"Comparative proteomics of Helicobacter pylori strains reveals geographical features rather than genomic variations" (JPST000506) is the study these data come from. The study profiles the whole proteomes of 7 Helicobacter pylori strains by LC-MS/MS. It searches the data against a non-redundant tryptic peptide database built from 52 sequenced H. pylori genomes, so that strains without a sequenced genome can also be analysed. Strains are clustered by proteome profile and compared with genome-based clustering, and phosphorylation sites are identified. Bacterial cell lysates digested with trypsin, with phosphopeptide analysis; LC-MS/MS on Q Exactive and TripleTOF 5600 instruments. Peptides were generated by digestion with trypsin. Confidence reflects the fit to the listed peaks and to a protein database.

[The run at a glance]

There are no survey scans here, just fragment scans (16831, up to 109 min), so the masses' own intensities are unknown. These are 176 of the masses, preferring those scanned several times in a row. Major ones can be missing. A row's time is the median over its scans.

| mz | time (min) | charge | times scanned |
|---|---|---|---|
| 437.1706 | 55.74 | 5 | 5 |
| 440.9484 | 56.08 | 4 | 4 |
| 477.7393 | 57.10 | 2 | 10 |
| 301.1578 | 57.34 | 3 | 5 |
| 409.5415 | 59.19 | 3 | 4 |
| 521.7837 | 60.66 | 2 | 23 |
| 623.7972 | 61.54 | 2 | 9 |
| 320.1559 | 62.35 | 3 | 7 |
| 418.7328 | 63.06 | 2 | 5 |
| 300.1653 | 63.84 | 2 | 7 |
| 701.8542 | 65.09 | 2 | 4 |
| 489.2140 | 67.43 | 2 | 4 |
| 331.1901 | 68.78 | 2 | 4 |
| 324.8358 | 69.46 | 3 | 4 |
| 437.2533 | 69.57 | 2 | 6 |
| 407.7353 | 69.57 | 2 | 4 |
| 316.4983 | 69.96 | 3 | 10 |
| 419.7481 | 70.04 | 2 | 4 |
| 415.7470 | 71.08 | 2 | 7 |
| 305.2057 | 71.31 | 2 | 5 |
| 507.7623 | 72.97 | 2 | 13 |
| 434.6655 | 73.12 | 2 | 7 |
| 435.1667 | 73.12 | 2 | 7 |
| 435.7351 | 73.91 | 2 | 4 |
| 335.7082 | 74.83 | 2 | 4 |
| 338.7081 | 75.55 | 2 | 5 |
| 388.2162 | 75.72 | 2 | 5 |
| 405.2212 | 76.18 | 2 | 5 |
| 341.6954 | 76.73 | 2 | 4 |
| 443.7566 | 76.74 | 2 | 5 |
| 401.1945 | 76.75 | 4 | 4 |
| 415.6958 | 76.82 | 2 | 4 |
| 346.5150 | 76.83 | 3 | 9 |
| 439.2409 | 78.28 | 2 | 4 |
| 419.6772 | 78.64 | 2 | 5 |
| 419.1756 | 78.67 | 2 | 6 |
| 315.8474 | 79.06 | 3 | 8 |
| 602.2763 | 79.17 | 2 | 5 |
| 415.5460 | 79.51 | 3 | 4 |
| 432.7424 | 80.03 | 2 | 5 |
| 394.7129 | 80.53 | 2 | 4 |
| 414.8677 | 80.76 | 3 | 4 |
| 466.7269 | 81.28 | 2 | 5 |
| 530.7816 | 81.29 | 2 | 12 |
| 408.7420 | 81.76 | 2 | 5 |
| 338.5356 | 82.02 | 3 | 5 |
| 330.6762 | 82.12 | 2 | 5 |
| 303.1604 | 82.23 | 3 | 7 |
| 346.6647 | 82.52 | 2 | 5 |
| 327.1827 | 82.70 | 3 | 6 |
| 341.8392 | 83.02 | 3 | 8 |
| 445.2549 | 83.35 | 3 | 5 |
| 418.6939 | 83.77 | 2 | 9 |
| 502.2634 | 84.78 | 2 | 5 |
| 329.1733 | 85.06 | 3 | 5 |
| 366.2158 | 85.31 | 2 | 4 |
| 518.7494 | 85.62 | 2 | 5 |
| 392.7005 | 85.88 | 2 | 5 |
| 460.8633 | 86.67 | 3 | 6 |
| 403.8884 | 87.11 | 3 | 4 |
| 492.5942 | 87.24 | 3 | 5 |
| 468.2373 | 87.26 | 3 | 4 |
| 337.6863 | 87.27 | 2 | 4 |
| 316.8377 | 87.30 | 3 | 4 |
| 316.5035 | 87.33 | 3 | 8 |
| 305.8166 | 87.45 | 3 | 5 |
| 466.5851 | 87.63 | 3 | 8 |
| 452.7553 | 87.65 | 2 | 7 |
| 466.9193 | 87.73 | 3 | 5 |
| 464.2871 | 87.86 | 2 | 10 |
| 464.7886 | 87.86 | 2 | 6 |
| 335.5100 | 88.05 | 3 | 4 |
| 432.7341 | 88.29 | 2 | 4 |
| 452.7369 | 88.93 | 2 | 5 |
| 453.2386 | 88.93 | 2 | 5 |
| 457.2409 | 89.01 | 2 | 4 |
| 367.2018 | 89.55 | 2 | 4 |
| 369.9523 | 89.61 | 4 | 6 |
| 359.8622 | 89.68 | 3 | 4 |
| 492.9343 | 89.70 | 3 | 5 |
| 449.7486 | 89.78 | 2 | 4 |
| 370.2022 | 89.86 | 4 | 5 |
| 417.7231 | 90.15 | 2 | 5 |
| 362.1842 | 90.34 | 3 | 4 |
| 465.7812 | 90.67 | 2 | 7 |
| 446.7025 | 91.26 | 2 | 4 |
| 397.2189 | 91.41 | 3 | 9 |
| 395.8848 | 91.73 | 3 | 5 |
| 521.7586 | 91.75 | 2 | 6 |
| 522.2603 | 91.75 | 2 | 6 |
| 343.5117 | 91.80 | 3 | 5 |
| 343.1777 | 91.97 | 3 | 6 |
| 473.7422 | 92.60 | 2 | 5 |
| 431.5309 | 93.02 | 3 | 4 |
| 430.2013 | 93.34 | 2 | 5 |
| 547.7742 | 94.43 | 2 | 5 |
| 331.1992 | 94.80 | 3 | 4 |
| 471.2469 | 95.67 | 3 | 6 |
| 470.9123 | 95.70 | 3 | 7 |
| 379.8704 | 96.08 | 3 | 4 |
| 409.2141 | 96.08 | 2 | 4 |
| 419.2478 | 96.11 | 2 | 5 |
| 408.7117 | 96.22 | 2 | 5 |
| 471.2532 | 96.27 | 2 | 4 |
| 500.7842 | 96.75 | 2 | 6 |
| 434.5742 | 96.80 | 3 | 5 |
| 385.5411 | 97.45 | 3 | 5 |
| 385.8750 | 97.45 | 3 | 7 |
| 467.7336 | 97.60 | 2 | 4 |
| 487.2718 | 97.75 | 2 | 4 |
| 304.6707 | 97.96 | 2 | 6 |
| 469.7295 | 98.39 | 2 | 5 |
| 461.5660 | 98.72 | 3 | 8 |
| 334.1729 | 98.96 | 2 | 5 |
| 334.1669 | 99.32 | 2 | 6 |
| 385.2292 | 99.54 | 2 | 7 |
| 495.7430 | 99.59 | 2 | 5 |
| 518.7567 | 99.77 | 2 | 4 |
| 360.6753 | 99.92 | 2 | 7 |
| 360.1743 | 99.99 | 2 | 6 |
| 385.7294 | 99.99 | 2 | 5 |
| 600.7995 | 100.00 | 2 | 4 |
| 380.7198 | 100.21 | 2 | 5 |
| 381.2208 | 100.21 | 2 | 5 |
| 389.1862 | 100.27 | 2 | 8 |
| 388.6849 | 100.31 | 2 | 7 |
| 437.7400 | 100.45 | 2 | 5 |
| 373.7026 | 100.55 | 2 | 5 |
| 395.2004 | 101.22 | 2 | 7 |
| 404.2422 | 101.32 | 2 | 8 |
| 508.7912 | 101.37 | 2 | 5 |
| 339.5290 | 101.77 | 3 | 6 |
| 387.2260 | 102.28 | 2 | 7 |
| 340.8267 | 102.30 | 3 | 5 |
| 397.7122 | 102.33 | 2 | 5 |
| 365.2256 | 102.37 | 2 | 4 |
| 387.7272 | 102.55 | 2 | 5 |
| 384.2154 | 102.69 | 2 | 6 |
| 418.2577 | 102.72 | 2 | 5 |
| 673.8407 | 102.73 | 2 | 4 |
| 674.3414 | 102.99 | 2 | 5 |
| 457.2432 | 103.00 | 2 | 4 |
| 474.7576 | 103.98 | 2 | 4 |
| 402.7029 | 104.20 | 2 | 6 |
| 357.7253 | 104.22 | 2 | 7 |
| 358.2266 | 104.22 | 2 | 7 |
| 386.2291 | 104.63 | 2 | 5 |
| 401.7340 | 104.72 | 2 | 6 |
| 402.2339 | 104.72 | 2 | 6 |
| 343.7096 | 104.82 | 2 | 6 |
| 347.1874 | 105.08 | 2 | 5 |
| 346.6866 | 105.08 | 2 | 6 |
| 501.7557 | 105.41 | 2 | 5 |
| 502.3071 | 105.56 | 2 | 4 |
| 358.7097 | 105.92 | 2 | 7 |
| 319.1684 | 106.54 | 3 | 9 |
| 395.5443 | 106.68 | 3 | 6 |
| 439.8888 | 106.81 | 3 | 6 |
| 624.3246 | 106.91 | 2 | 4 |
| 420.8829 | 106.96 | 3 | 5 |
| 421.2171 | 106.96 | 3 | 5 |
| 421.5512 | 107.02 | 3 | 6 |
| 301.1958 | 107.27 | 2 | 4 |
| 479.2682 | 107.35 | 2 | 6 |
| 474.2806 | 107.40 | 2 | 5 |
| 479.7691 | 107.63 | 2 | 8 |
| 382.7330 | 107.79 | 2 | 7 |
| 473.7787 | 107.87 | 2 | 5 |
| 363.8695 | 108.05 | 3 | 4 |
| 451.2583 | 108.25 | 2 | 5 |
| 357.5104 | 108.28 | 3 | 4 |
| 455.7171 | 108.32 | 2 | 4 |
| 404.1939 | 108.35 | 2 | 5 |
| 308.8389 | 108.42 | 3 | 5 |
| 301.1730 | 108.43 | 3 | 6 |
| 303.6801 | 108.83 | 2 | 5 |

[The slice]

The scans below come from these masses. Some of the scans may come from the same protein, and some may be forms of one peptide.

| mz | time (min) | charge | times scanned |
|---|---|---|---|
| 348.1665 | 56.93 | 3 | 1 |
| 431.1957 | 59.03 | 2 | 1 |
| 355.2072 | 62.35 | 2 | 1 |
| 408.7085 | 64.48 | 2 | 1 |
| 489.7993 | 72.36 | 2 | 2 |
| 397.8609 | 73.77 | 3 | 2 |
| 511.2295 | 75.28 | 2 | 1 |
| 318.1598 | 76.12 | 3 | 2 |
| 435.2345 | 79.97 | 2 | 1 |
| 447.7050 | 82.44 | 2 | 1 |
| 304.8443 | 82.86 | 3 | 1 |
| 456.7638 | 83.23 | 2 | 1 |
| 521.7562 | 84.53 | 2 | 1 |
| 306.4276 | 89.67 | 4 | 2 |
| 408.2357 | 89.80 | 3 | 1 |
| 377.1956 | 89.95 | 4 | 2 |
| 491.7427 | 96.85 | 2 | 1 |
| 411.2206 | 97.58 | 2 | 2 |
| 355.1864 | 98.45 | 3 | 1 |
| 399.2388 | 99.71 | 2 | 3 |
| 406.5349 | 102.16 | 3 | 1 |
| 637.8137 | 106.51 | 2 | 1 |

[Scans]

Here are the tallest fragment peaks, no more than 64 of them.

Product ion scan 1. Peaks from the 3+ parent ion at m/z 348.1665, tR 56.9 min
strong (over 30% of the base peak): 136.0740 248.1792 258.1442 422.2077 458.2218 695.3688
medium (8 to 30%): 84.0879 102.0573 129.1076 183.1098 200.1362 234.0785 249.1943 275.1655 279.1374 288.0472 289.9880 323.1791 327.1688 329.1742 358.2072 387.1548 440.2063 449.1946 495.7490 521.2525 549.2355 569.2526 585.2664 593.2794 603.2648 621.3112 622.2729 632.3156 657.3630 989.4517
Peptide call: KAEEYM[Oxidation]QK - moderate
Annotated peaks:
422.2077 → y3
458.2218 → b4
258.1442 → y2-NH3
136.0740 → immonium Y
585.2664 → y4
200.1362 → b2
440.2063 → b4-H2O
183.1098 → b2-NH3
358.2072 → y3-CH4SO
449.1946 → y7-NH3(2+)

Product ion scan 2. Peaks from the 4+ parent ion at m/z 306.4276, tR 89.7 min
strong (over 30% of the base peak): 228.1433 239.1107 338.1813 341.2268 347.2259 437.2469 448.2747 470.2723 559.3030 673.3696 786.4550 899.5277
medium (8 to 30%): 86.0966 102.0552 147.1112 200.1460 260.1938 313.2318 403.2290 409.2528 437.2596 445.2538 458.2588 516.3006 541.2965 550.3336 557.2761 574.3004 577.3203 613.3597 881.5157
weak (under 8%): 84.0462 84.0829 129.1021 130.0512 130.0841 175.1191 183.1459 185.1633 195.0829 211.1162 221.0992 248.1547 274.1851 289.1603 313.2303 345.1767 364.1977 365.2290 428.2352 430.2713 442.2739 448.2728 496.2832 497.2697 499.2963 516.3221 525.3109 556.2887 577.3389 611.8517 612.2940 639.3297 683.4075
Peptide call: THVVLVENRR - very strong
Annotated peaks:
673.3696 → y5
338.1813 → b3
786.4550 → y6
437.2469 → b4
239.1107 → b2
86.0966 → immonium L/I
574.3004 → y4
409.2528 → a4
102.0552 → immonium E
557.2761 → y4-NH3
550.3336 → b5
445.2538 → y3
611.8517 → parent(2+)
428.2352 → y3-NH3
175.1191 → y1
556.2887 → y4-H2O
221.0992 → b2-H2O
211.1162 → a2

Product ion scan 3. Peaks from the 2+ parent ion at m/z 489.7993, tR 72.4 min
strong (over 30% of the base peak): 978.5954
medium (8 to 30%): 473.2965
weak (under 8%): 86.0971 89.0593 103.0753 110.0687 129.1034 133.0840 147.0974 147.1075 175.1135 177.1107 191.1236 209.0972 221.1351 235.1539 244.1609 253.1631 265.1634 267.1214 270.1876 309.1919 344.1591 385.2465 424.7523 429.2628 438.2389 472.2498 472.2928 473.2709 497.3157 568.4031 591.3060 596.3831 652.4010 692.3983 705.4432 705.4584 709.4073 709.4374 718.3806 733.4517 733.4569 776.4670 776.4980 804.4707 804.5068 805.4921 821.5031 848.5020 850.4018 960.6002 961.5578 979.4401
Peptide call: LRGGIVHAR - strong
Annotated peaks:
709.4073 → y7
596.3831 → b6
253.1631 → b2-NH3
804.4707 → b8
733.4517 → b7
110.0687 → immonium H
705.4432 → a7
270.1876 → b2
652.4010 → y6
497.3157 → b5
86.0971 → immonium L/I
424.7523 → y8-NH3(2+)

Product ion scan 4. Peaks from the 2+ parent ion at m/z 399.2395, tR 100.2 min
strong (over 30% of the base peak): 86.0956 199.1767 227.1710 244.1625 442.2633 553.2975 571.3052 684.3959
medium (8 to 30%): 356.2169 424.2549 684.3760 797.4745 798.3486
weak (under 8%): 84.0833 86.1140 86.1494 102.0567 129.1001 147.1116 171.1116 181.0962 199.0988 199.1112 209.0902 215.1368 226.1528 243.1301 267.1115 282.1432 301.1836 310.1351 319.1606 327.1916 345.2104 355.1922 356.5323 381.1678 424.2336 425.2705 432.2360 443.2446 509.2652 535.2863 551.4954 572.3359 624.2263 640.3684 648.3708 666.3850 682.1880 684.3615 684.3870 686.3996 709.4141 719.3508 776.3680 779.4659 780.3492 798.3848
Peptide call: IIEPTPK - very strong
Annotated peaks:
571.3052 → y5
553.2975 → y5-H2O
199.1767 → a2
684.3959 → y6
442.2633 → y4
244.1625 → y2
86.0956 → immonium L/I
227.1710 → b2
797.4745 → parent
424.2549 → y4-H2O
356.2169 → b3
226.1528 → y2-H2O
345.2104 → y3
243.1301 → internal IE
666.3850 → y6-H2O
129.1001 → y1-H2O
215.1368 → internal IE-CO
147.1116 → y1

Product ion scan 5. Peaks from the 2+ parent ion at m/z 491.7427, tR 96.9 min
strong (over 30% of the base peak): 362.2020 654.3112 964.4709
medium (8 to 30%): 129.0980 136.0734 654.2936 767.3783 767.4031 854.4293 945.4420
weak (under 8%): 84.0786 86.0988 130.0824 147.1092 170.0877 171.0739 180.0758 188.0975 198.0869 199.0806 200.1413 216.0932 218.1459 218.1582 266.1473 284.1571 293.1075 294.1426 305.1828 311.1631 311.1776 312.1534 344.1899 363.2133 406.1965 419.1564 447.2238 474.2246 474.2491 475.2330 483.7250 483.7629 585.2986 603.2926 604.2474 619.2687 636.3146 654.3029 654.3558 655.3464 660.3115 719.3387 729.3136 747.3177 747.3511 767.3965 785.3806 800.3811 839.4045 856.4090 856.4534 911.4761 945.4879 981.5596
Peptide call: QSIYEGSAK - very strong
Annotated peaks:
654.3112 → y6
362.2020 → y4
854.4293 → y8
198.0869 → b2-H2O
312.1534 → b3-NH3
86.0988 → immonium L/I
305.1828 → y3
344.1899 → y4-H2O
474.2246 → y5-NH3
200.1413 → y2-H2O
406.1965 → internal IYE
767.3965 → y7

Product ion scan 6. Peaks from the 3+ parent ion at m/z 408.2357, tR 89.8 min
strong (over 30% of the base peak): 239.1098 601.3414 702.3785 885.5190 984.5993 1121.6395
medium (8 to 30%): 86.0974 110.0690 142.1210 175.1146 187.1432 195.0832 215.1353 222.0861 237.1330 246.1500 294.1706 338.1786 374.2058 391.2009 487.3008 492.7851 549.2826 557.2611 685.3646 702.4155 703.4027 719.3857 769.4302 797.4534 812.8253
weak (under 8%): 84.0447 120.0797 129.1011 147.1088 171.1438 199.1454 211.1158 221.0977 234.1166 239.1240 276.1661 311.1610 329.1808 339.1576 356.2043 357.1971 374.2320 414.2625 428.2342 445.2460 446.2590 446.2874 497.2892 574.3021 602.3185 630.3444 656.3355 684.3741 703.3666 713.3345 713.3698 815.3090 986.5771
Same neutral mass as scan 2, in a different charge state and at about the same time. The peaks in common include that scan's b2, b3, y1 and y4.
Peptide call: THVVLVENRR - strong
Annotated peaks:
984.5993 → y8
885.5190 → y7
239.1098 → b2
1121.6395 → y9
338.1786 → b3
86.0974 → immonium L/I
175.1146 → y1
110.0690 → immonium H
769.4302 → y6-NH3
428.2342 → y3-NH3
211.1158 → a2
574.3021 → y4
84.0447 → immonium E-H2O
656.3355 → y5-NH3
221.0977 → b2-H2O

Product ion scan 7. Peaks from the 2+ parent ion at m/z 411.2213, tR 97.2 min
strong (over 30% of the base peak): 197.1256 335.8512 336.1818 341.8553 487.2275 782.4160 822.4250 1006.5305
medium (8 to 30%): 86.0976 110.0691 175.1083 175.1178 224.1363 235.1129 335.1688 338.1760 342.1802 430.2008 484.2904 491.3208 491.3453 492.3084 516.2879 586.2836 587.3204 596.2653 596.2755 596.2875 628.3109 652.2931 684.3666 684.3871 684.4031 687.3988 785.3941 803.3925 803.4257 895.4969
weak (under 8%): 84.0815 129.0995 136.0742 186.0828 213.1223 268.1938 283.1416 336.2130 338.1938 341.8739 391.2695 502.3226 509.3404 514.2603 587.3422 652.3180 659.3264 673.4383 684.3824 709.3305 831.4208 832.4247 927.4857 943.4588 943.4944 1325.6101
Peptide call: HPAPFPR - strong
Annotated peaks:
516.2879 → y4
110.0691 → immonium H
175.1178 → y1
587.3204 → y5
684.3824 → y6

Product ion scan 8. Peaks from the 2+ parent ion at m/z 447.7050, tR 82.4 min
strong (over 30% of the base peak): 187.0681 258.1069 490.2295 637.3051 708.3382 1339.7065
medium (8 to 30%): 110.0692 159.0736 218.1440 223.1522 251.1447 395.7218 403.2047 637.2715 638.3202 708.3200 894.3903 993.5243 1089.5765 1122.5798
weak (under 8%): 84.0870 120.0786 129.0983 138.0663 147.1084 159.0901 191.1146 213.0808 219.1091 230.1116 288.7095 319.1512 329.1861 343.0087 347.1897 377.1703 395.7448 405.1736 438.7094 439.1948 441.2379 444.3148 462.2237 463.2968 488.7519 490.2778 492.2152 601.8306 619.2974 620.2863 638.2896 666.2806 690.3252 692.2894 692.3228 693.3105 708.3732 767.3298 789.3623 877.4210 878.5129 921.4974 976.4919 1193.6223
Peptide call: DAAFSNNR - strong
Annotated peaks:
490.2295 → y4
637.3051 → y5
708.3382 → y6
187.0681 → b2
258.1069 → b3
159.0736 → a2
403.2047 → y3
319.1512 → y5(2+)
620.2863 → y5-NH3
120.0786 → immonium F
405.1736 → b4
439.1948 → parent-NH3(2+)
619.2974 → y5-H2O
230.1116 → a3
492.2152 → b5
690.3252 → y6-H2O
438.7094 → parent-H2O(2+)

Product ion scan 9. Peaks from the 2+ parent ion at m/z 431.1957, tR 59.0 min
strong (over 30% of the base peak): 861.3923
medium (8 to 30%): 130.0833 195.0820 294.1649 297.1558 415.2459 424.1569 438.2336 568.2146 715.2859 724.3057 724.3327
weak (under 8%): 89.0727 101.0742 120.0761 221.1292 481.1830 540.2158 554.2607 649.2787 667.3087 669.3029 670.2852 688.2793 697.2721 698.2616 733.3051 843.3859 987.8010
Peptide call: HGNDGSFK - very strong
Annotated peaks:
861.3923 → parent
724.3327 → y7
715.2859 → b7
568.2146 → b6
438.2336 → y4
424.1569 → b4
481.1830 → b5
698.2616 → b7-NH3
697.2721 → b7-H2O
667.3087 → y6
540.2158 → a6

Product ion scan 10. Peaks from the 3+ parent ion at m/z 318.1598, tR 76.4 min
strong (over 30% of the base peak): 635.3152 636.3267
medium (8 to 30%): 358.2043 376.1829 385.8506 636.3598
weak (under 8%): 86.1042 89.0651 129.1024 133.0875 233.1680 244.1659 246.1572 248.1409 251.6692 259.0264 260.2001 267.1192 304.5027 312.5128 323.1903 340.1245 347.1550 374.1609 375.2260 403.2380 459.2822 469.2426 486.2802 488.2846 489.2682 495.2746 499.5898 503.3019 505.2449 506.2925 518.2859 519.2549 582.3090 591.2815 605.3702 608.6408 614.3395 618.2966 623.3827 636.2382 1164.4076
Peptide call: unassigned

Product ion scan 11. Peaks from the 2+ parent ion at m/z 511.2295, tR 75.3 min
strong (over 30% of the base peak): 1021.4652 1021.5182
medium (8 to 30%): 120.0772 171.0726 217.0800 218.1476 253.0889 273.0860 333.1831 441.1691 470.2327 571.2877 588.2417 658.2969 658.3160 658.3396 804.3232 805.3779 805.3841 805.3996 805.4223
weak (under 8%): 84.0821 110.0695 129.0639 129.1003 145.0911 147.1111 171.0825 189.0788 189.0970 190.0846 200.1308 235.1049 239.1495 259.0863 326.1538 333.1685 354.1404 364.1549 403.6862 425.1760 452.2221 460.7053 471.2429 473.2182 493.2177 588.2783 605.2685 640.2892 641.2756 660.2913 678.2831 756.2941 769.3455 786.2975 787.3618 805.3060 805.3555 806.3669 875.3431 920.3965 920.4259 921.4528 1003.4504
Peptide call: TDFSTHDAK - very strong
Annotated peaks:
217.0800 → b2
658.3160 → y6
571.2877 → y5
218.1476 → y2
805.3841 → y7
120.0772 → immonium F
804.3232 → b7
470.2327 → y4
441.1691 → internal STHD
333.1831 → y3
129.1003 → y1-H2O
787.3618 → y7-H2O
364.1549 → b3
875.3431 → b8
920.3965 → y8
641.2756 → y6-NH3
452.2221 → y4-H2O
147.1111 → y1
460.7053 → y8(2+)
354.1404 → internal THD
786.2975 → b7-H2O
425.1760 → internal THDA
640.2892 → y6-H2O
110.0695 → immonium H

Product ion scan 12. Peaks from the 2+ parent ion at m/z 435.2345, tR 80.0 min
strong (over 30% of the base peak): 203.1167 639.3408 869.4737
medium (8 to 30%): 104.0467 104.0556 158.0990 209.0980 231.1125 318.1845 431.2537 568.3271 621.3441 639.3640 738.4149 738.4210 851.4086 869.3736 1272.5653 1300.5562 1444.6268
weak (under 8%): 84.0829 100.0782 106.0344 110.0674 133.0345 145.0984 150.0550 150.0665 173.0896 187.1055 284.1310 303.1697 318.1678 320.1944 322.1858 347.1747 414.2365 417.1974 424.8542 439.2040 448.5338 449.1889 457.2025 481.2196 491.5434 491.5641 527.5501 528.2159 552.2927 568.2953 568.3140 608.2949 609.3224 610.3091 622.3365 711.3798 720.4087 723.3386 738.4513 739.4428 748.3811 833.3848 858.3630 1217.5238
Peptide call: MVAHLNGK - very strong
Annotated peaks:
203.1167 → a2
639.3640 → y6
231.1125 → b2
104.0556 → immonium M
431.2537 → y4
738.4210 → y7
568.3140 → y5
110.0674 → immonium H
414.2365 → y4-NH3
439.2040 → b4
723.3386 → b7
187.1055 → y2-NH3
318.1678 → y3
622.3365 → y6-NH3
552.2927 → b5

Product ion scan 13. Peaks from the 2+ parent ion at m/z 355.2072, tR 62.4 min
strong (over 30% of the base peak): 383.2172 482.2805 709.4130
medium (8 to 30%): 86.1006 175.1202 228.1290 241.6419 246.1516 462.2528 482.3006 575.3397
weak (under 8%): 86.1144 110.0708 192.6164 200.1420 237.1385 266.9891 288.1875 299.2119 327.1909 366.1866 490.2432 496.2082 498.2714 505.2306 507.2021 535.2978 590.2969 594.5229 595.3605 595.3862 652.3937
Peptide call: GGIVHAR - very strong
Annotated peaks:
482.2805 → y4
383.2172 → y3
246.1516 → y2
241.6419 → y4(2+)
175.1202 → y1
595.3605 → y5
366.1866 → y3-NH3
110.0708 → immonium H
200.1420 → a3
652.3937 → y6
535.2978 → b6

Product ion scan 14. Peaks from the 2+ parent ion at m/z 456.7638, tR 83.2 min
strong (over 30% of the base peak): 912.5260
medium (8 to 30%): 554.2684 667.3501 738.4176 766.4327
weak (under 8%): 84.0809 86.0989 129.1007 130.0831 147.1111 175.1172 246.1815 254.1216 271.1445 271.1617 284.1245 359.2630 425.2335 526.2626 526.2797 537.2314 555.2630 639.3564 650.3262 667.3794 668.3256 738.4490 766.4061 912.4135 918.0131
Peptide call: RNPGELVK - very strong
Annotated peaks:
912.5260 → parent
554.2684 → b5
667.3501 → b6
766.4327 → b7
738.4176 → y7-H2O
639.3564 → a6
147.1111 → y1
129.1007 → y1-H2O
246.1815 → y2
84.0809 → immonium K-NH3
86.0989 → immonium L/I
254.1216 → b2-NH3
537.2314 → b5-NH3
650.3262 → b6-NH3
425.2335 → b4
359.2630 → y3
284.1245 → internal PGE

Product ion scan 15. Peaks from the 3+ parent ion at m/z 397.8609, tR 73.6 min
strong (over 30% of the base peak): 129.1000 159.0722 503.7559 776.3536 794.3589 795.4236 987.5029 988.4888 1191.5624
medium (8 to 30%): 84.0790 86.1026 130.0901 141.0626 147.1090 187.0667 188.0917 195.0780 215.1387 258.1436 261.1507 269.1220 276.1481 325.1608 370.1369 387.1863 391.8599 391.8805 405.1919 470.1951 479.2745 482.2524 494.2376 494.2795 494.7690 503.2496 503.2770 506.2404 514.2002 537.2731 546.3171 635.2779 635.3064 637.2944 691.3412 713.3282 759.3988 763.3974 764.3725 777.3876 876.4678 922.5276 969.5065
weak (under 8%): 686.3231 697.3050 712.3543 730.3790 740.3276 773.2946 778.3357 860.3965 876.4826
Peptide call: GEELKETEEK - strong
Annotated peaks:
1191.5624 → parent
987.5029 → y8-H2O
159.0722 → a2
129.1000 → y1-H2O
503.7559 → y8(2+) isotope
187.0667 → b2
503.2496 → y8(2+)
258.1436 → y2-H2O
635.2779 → y5
405.1919 → y3
506.2404 → y4
276.1481 → y2
876.4678 → y7
387.1863 → y3-H2O
391.8599 → parent-H2O(3+)
494.2376 → y8-H2O(2+)
84.0790 → immonium K-NH3
147.1090 → y1
686.3231 → b6

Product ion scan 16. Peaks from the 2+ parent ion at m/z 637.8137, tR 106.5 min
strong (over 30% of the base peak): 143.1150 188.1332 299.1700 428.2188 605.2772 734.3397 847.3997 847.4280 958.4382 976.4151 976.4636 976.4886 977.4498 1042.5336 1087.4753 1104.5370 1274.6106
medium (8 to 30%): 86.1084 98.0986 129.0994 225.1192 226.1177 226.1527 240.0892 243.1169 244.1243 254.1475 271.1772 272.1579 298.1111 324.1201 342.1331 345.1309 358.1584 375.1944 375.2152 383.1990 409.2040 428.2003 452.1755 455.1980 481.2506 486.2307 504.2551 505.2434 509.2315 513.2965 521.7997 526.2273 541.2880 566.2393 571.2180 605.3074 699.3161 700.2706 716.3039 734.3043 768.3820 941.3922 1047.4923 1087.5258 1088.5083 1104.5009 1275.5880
Peptide call: [Carbamidomethyl]-IQEIETENNK - strong
Annotated peaks:
976.4636 → y8
299.1700 → b2
734.3397 → y6
1274.6106 → parent
428.2188 → b3
958.4382 → y8-H2O
1087.4753 → y9-NH3
605.2772 → y5
847.4280 → y7
541.2880 → b4
375.1944 → y3
486.2307 → y4-H2O
1104.5009 → y9
271.1772 → a2

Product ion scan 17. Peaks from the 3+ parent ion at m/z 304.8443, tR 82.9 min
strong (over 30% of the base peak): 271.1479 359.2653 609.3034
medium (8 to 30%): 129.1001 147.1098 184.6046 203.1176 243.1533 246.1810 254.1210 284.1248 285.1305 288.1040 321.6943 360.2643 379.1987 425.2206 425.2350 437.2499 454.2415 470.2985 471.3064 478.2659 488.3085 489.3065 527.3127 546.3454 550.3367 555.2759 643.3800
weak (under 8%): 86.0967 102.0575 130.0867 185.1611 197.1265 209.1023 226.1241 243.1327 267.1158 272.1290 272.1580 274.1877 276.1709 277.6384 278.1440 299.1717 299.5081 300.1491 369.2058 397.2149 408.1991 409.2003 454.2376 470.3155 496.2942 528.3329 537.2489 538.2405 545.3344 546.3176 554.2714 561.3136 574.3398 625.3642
Same neutral mass as scan 14, in a different charge state and at about the same time. Shared peaks include that scan's b5, y2 and y3.
Peptide call: RNPGELVK - very strong
Annotated peaks:
271.1479 → b2
359.2653 → y3
425.2206 → b4
488.3085 → y4
321.6943 → y6(2+)
243.1533 → a2
246.1810 → y2
254.1210 → b2-NH3
527.3127 → y5-H2O
184.6046 → b3(2+)
284.1248 → internal PGE
470.2985 → y4-H2O
86.0967 → immonium L/I
545.3344 → y5
243.1327 → internal EL
130.0867 → y1-NH3
554.2714 → b5
625.3642 → y6-NH3
299.1717 → parent-NH3(3+)
408.1991 → b4-NH3
537.2489 → b5-NH3
277.6384 → b5(2+)

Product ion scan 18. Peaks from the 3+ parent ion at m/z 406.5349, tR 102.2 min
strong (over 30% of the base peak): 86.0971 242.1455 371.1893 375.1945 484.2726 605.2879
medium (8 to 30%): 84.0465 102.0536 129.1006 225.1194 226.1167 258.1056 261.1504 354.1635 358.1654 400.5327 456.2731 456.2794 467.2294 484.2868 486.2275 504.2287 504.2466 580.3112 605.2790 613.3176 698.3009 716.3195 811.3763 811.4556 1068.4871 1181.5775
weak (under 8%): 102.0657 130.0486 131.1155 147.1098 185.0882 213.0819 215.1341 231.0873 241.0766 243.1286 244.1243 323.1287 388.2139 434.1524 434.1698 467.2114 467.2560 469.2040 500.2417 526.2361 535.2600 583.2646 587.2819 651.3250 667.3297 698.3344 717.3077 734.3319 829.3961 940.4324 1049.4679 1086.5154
Relative to scan 16, the neutral mass is about 57.03 Da lighter. Recurring here: that scan's y3, y5 and y6. Moved by the same mass: that scan's b2 to 242.1455, b3 to 371.1893.
Peptide call: IQEIETENNK - very strong
Annotated peaks:
605.2879 → y5
371.1893 → b3
242.1455 → b2
484.2726 → b4
375.1945 → y3
86.0971 → immonium L/I
102.0536 → immonium E
504.2466 → y4
716.3195 → y6-H2O
400.5327 → parent-H2O(3+)
486.2275 → y4-H2O
613.3176 → b5
261.1504 → y2
456.2794 → a4
225.1194 → b2-NH3
258.1056 → internal QE
129.1006 → y1-H2O
358.1654 → y3-NH3
354.1635 → b3-NH3
244.1243 → y2-NH3
940.4324 → b8-NH3
829.3961 → y7-H2O
587.2819 → y5-H2O
147.1098 → y1
717.3077 → y6-NH3
1086.5154 → y9-H2O
467.2560 → b4-NH3
734.3319 → y6

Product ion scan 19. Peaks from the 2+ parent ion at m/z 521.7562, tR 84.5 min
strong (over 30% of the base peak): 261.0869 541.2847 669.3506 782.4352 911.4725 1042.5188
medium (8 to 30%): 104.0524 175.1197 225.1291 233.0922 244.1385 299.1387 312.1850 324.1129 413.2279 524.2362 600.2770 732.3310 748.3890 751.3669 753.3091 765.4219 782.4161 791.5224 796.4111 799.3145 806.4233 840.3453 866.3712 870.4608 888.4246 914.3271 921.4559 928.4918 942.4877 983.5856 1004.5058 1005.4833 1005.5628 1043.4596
Peptide call: MEIQQTHR - weak or MELQQTHR - weak
These differ only by I and L, which have the same mass.
Annotated peaks (first sequence):
1042.5188 → parent
782.4352 → y6
669.3506 → y5
541.2847 → y4
261.0869 → b2
911.4725 → y7
233.0922 → a2
413.2279 → y3
175.1197 → y1
104.0524 → immonium M

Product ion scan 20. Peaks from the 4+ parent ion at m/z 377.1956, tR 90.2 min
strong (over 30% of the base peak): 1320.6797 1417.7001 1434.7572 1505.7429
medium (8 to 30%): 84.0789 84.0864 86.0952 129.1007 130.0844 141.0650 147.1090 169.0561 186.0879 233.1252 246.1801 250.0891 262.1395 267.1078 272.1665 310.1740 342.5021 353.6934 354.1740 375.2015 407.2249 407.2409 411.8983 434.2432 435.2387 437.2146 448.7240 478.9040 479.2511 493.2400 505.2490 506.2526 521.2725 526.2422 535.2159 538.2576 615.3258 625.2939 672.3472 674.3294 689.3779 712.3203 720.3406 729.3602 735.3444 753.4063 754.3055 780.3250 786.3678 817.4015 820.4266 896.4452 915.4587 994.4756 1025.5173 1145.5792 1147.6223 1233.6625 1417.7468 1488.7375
Peptide call: ANSLREEGKNPYK - very strong
Annotated peaks:
1320.6797 → y11
1434.7572 → y12
1417.7001 → y12-NH3
310.1740 → y2
129.1007 → y1-H2O
521.2725 → y4
407.2249 → y3
186.0879 → b2
1233.6625 → y10
130.0844 → y1-NH3
353.6934 → y6(2+)
86.0952 → immonium L/I
411.8983 → y10(3+)

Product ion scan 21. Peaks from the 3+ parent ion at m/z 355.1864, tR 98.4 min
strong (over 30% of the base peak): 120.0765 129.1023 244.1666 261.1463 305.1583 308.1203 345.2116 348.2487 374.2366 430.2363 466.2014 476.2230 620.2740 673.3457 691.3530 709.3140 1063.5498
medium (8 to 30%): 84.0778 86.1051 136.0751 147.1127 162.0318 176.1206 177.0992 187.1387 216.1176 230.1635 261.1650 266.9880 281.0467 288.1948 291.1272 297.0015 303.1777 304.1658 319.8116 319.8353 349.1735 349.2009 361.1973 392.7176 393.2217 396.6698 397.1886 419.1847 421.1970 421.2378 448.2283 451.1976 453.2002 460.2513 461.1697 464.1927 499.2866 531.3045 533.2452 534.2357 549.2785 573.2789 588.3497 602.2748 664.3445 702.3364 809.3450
Peptide call: GFRN[Deamidated]GSVTPK - very strong
Annotated peaks:
1063.5498 → parent
345.2116 → y3
620.2740 → b6
430.2363 → y8(2+)
476.2230 → b4
244.1666 → y2
129.1023 → y1-H2O
531.3045 → y5
448.2283 → a4
177.0992 → a2
533.2452 → b5
361.1973 → b3
602.2748 → b6-H2O
147.1127 → y1

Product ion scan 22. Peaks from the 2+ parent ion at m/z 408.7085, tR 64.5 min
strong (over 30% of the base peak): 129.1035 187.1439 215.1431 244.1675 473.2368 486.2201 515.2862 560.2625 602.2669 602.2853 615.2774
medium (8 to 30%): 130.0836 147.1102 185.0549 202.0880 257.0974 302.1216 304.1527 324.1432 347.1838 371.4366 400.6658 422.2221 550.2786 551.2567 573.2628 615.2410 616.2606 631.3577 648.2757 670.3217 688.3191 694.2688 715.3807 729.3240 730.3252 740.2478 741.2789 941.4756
Peptide call: TLENDPK - moderate
Annotated peaks:
187.1439 → a2
602.2853 → y5
244.1675 → y2
215.1431 → b2
129.1035 → y1-H2O
473.2368 → y4
573.2628 → b5
670.3217 → b6
715.3807 → y6
147.1102 → y1

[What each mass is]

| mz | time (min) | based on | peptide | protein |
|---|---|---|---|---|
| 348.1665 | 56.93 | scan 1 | KAEEYM[Oxidation]QK (uncertain) | beta-lactamase (A0AAX0RJ77), if the peptide is right |
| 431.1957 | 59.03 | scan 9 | HGNDGSFK | thrB |
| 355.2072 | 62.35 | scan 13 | GGIVHAR | Hydantoinase B/oxoprolinase family protein (A0AAE7TSL7) |
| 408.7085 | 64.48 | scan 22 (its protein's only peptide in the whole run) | TLENDPK (uncertain) | rpoB, if the peptide is right (rests on one peptide) |
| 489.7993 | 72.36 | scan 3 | LRGGIVHAR | Hydantoinase B/oxoprolinase family protein (A0AAE7TSL7) |
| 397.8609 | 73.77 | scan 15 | GEELKETEEK | NADH-quinone oxidoreductase (A0A7G1HP99) |
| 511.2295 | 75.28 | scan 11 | TDFSTHDAK | bamA |
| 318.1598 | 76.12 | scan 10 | unlabelled | - |
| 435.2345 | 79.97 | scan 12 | MVAHLNGK | glnA |
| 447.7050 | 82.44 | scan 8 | DAAFSNNR | cag17 |
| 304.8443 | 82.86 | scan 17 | RNPGELVK | miaB |
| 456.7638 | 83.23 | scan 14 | RNPGELVK | miaB |
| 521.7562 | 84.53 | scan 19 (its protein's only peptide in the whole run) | MEIQQTHR (I or L uncertain) | vacA (rests on one peptide) |
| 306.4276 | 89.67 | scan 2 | THVVLVENRR | miaB |
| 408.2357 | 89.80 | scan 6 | THVVLVENRR | miaB |
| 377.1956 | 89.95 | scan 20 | ANSLREEGKNPYK | a variant or close relative of lysS |
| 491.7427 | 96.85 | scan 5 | QSIYEGSAK | bamA |
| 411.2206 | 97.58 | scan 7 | HPAPFPR | Methyltransferase (A0A2A6XE98) |
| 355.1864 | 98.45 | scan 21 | GFRN[Deamidated]GSVTPK | bamA |
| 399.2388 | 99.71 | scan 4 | IIEPTPK | NADH-quinone oxidoreductase (A0A7G1HP99) |
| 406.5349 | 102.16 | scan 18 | IQEIETENNK | cag17 |
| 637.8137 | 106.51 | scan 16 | [Carbamidomethyl]-IQEIETENNK | cag17 |

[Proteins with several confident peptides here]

- Scans 2, 6, 14 and 17: 2 peptides of tRNA-2-methylthio-N(6)-dimethylallyladenosine synthase (miaB, P56131). These scans cover residues 376-385 and 412-419 of its 437 residues.
- Scans 3 and 13: 2 peptides of Hydantoinase B/oxoprolinase family protein (HG562_03450, A0AAE7TSL7). These scans cover residues 51-59 of its 765 residues.
- Scans 4 and 15: 2 peptides of NADH-quinone oxidoreductase (HPKE_14230, A0A7G1HP99). These scans cover residues 23-29 and 232-241 of its 265 residues.
- Scans 5, 11 and 21: 3 peptides of Outer membrane protein assembly factor BamA (bamA, O25369). These scans cover residues 223-231, 293-301 and 770-779 of its 916 residues.
- Scans 8, 16 and 18: 2 peptides of Cag pathogenicity island protein 17 (cag17, A0A2Z5W4L0). These scans cover residues 205-214 and 283-290 of its 312 residues.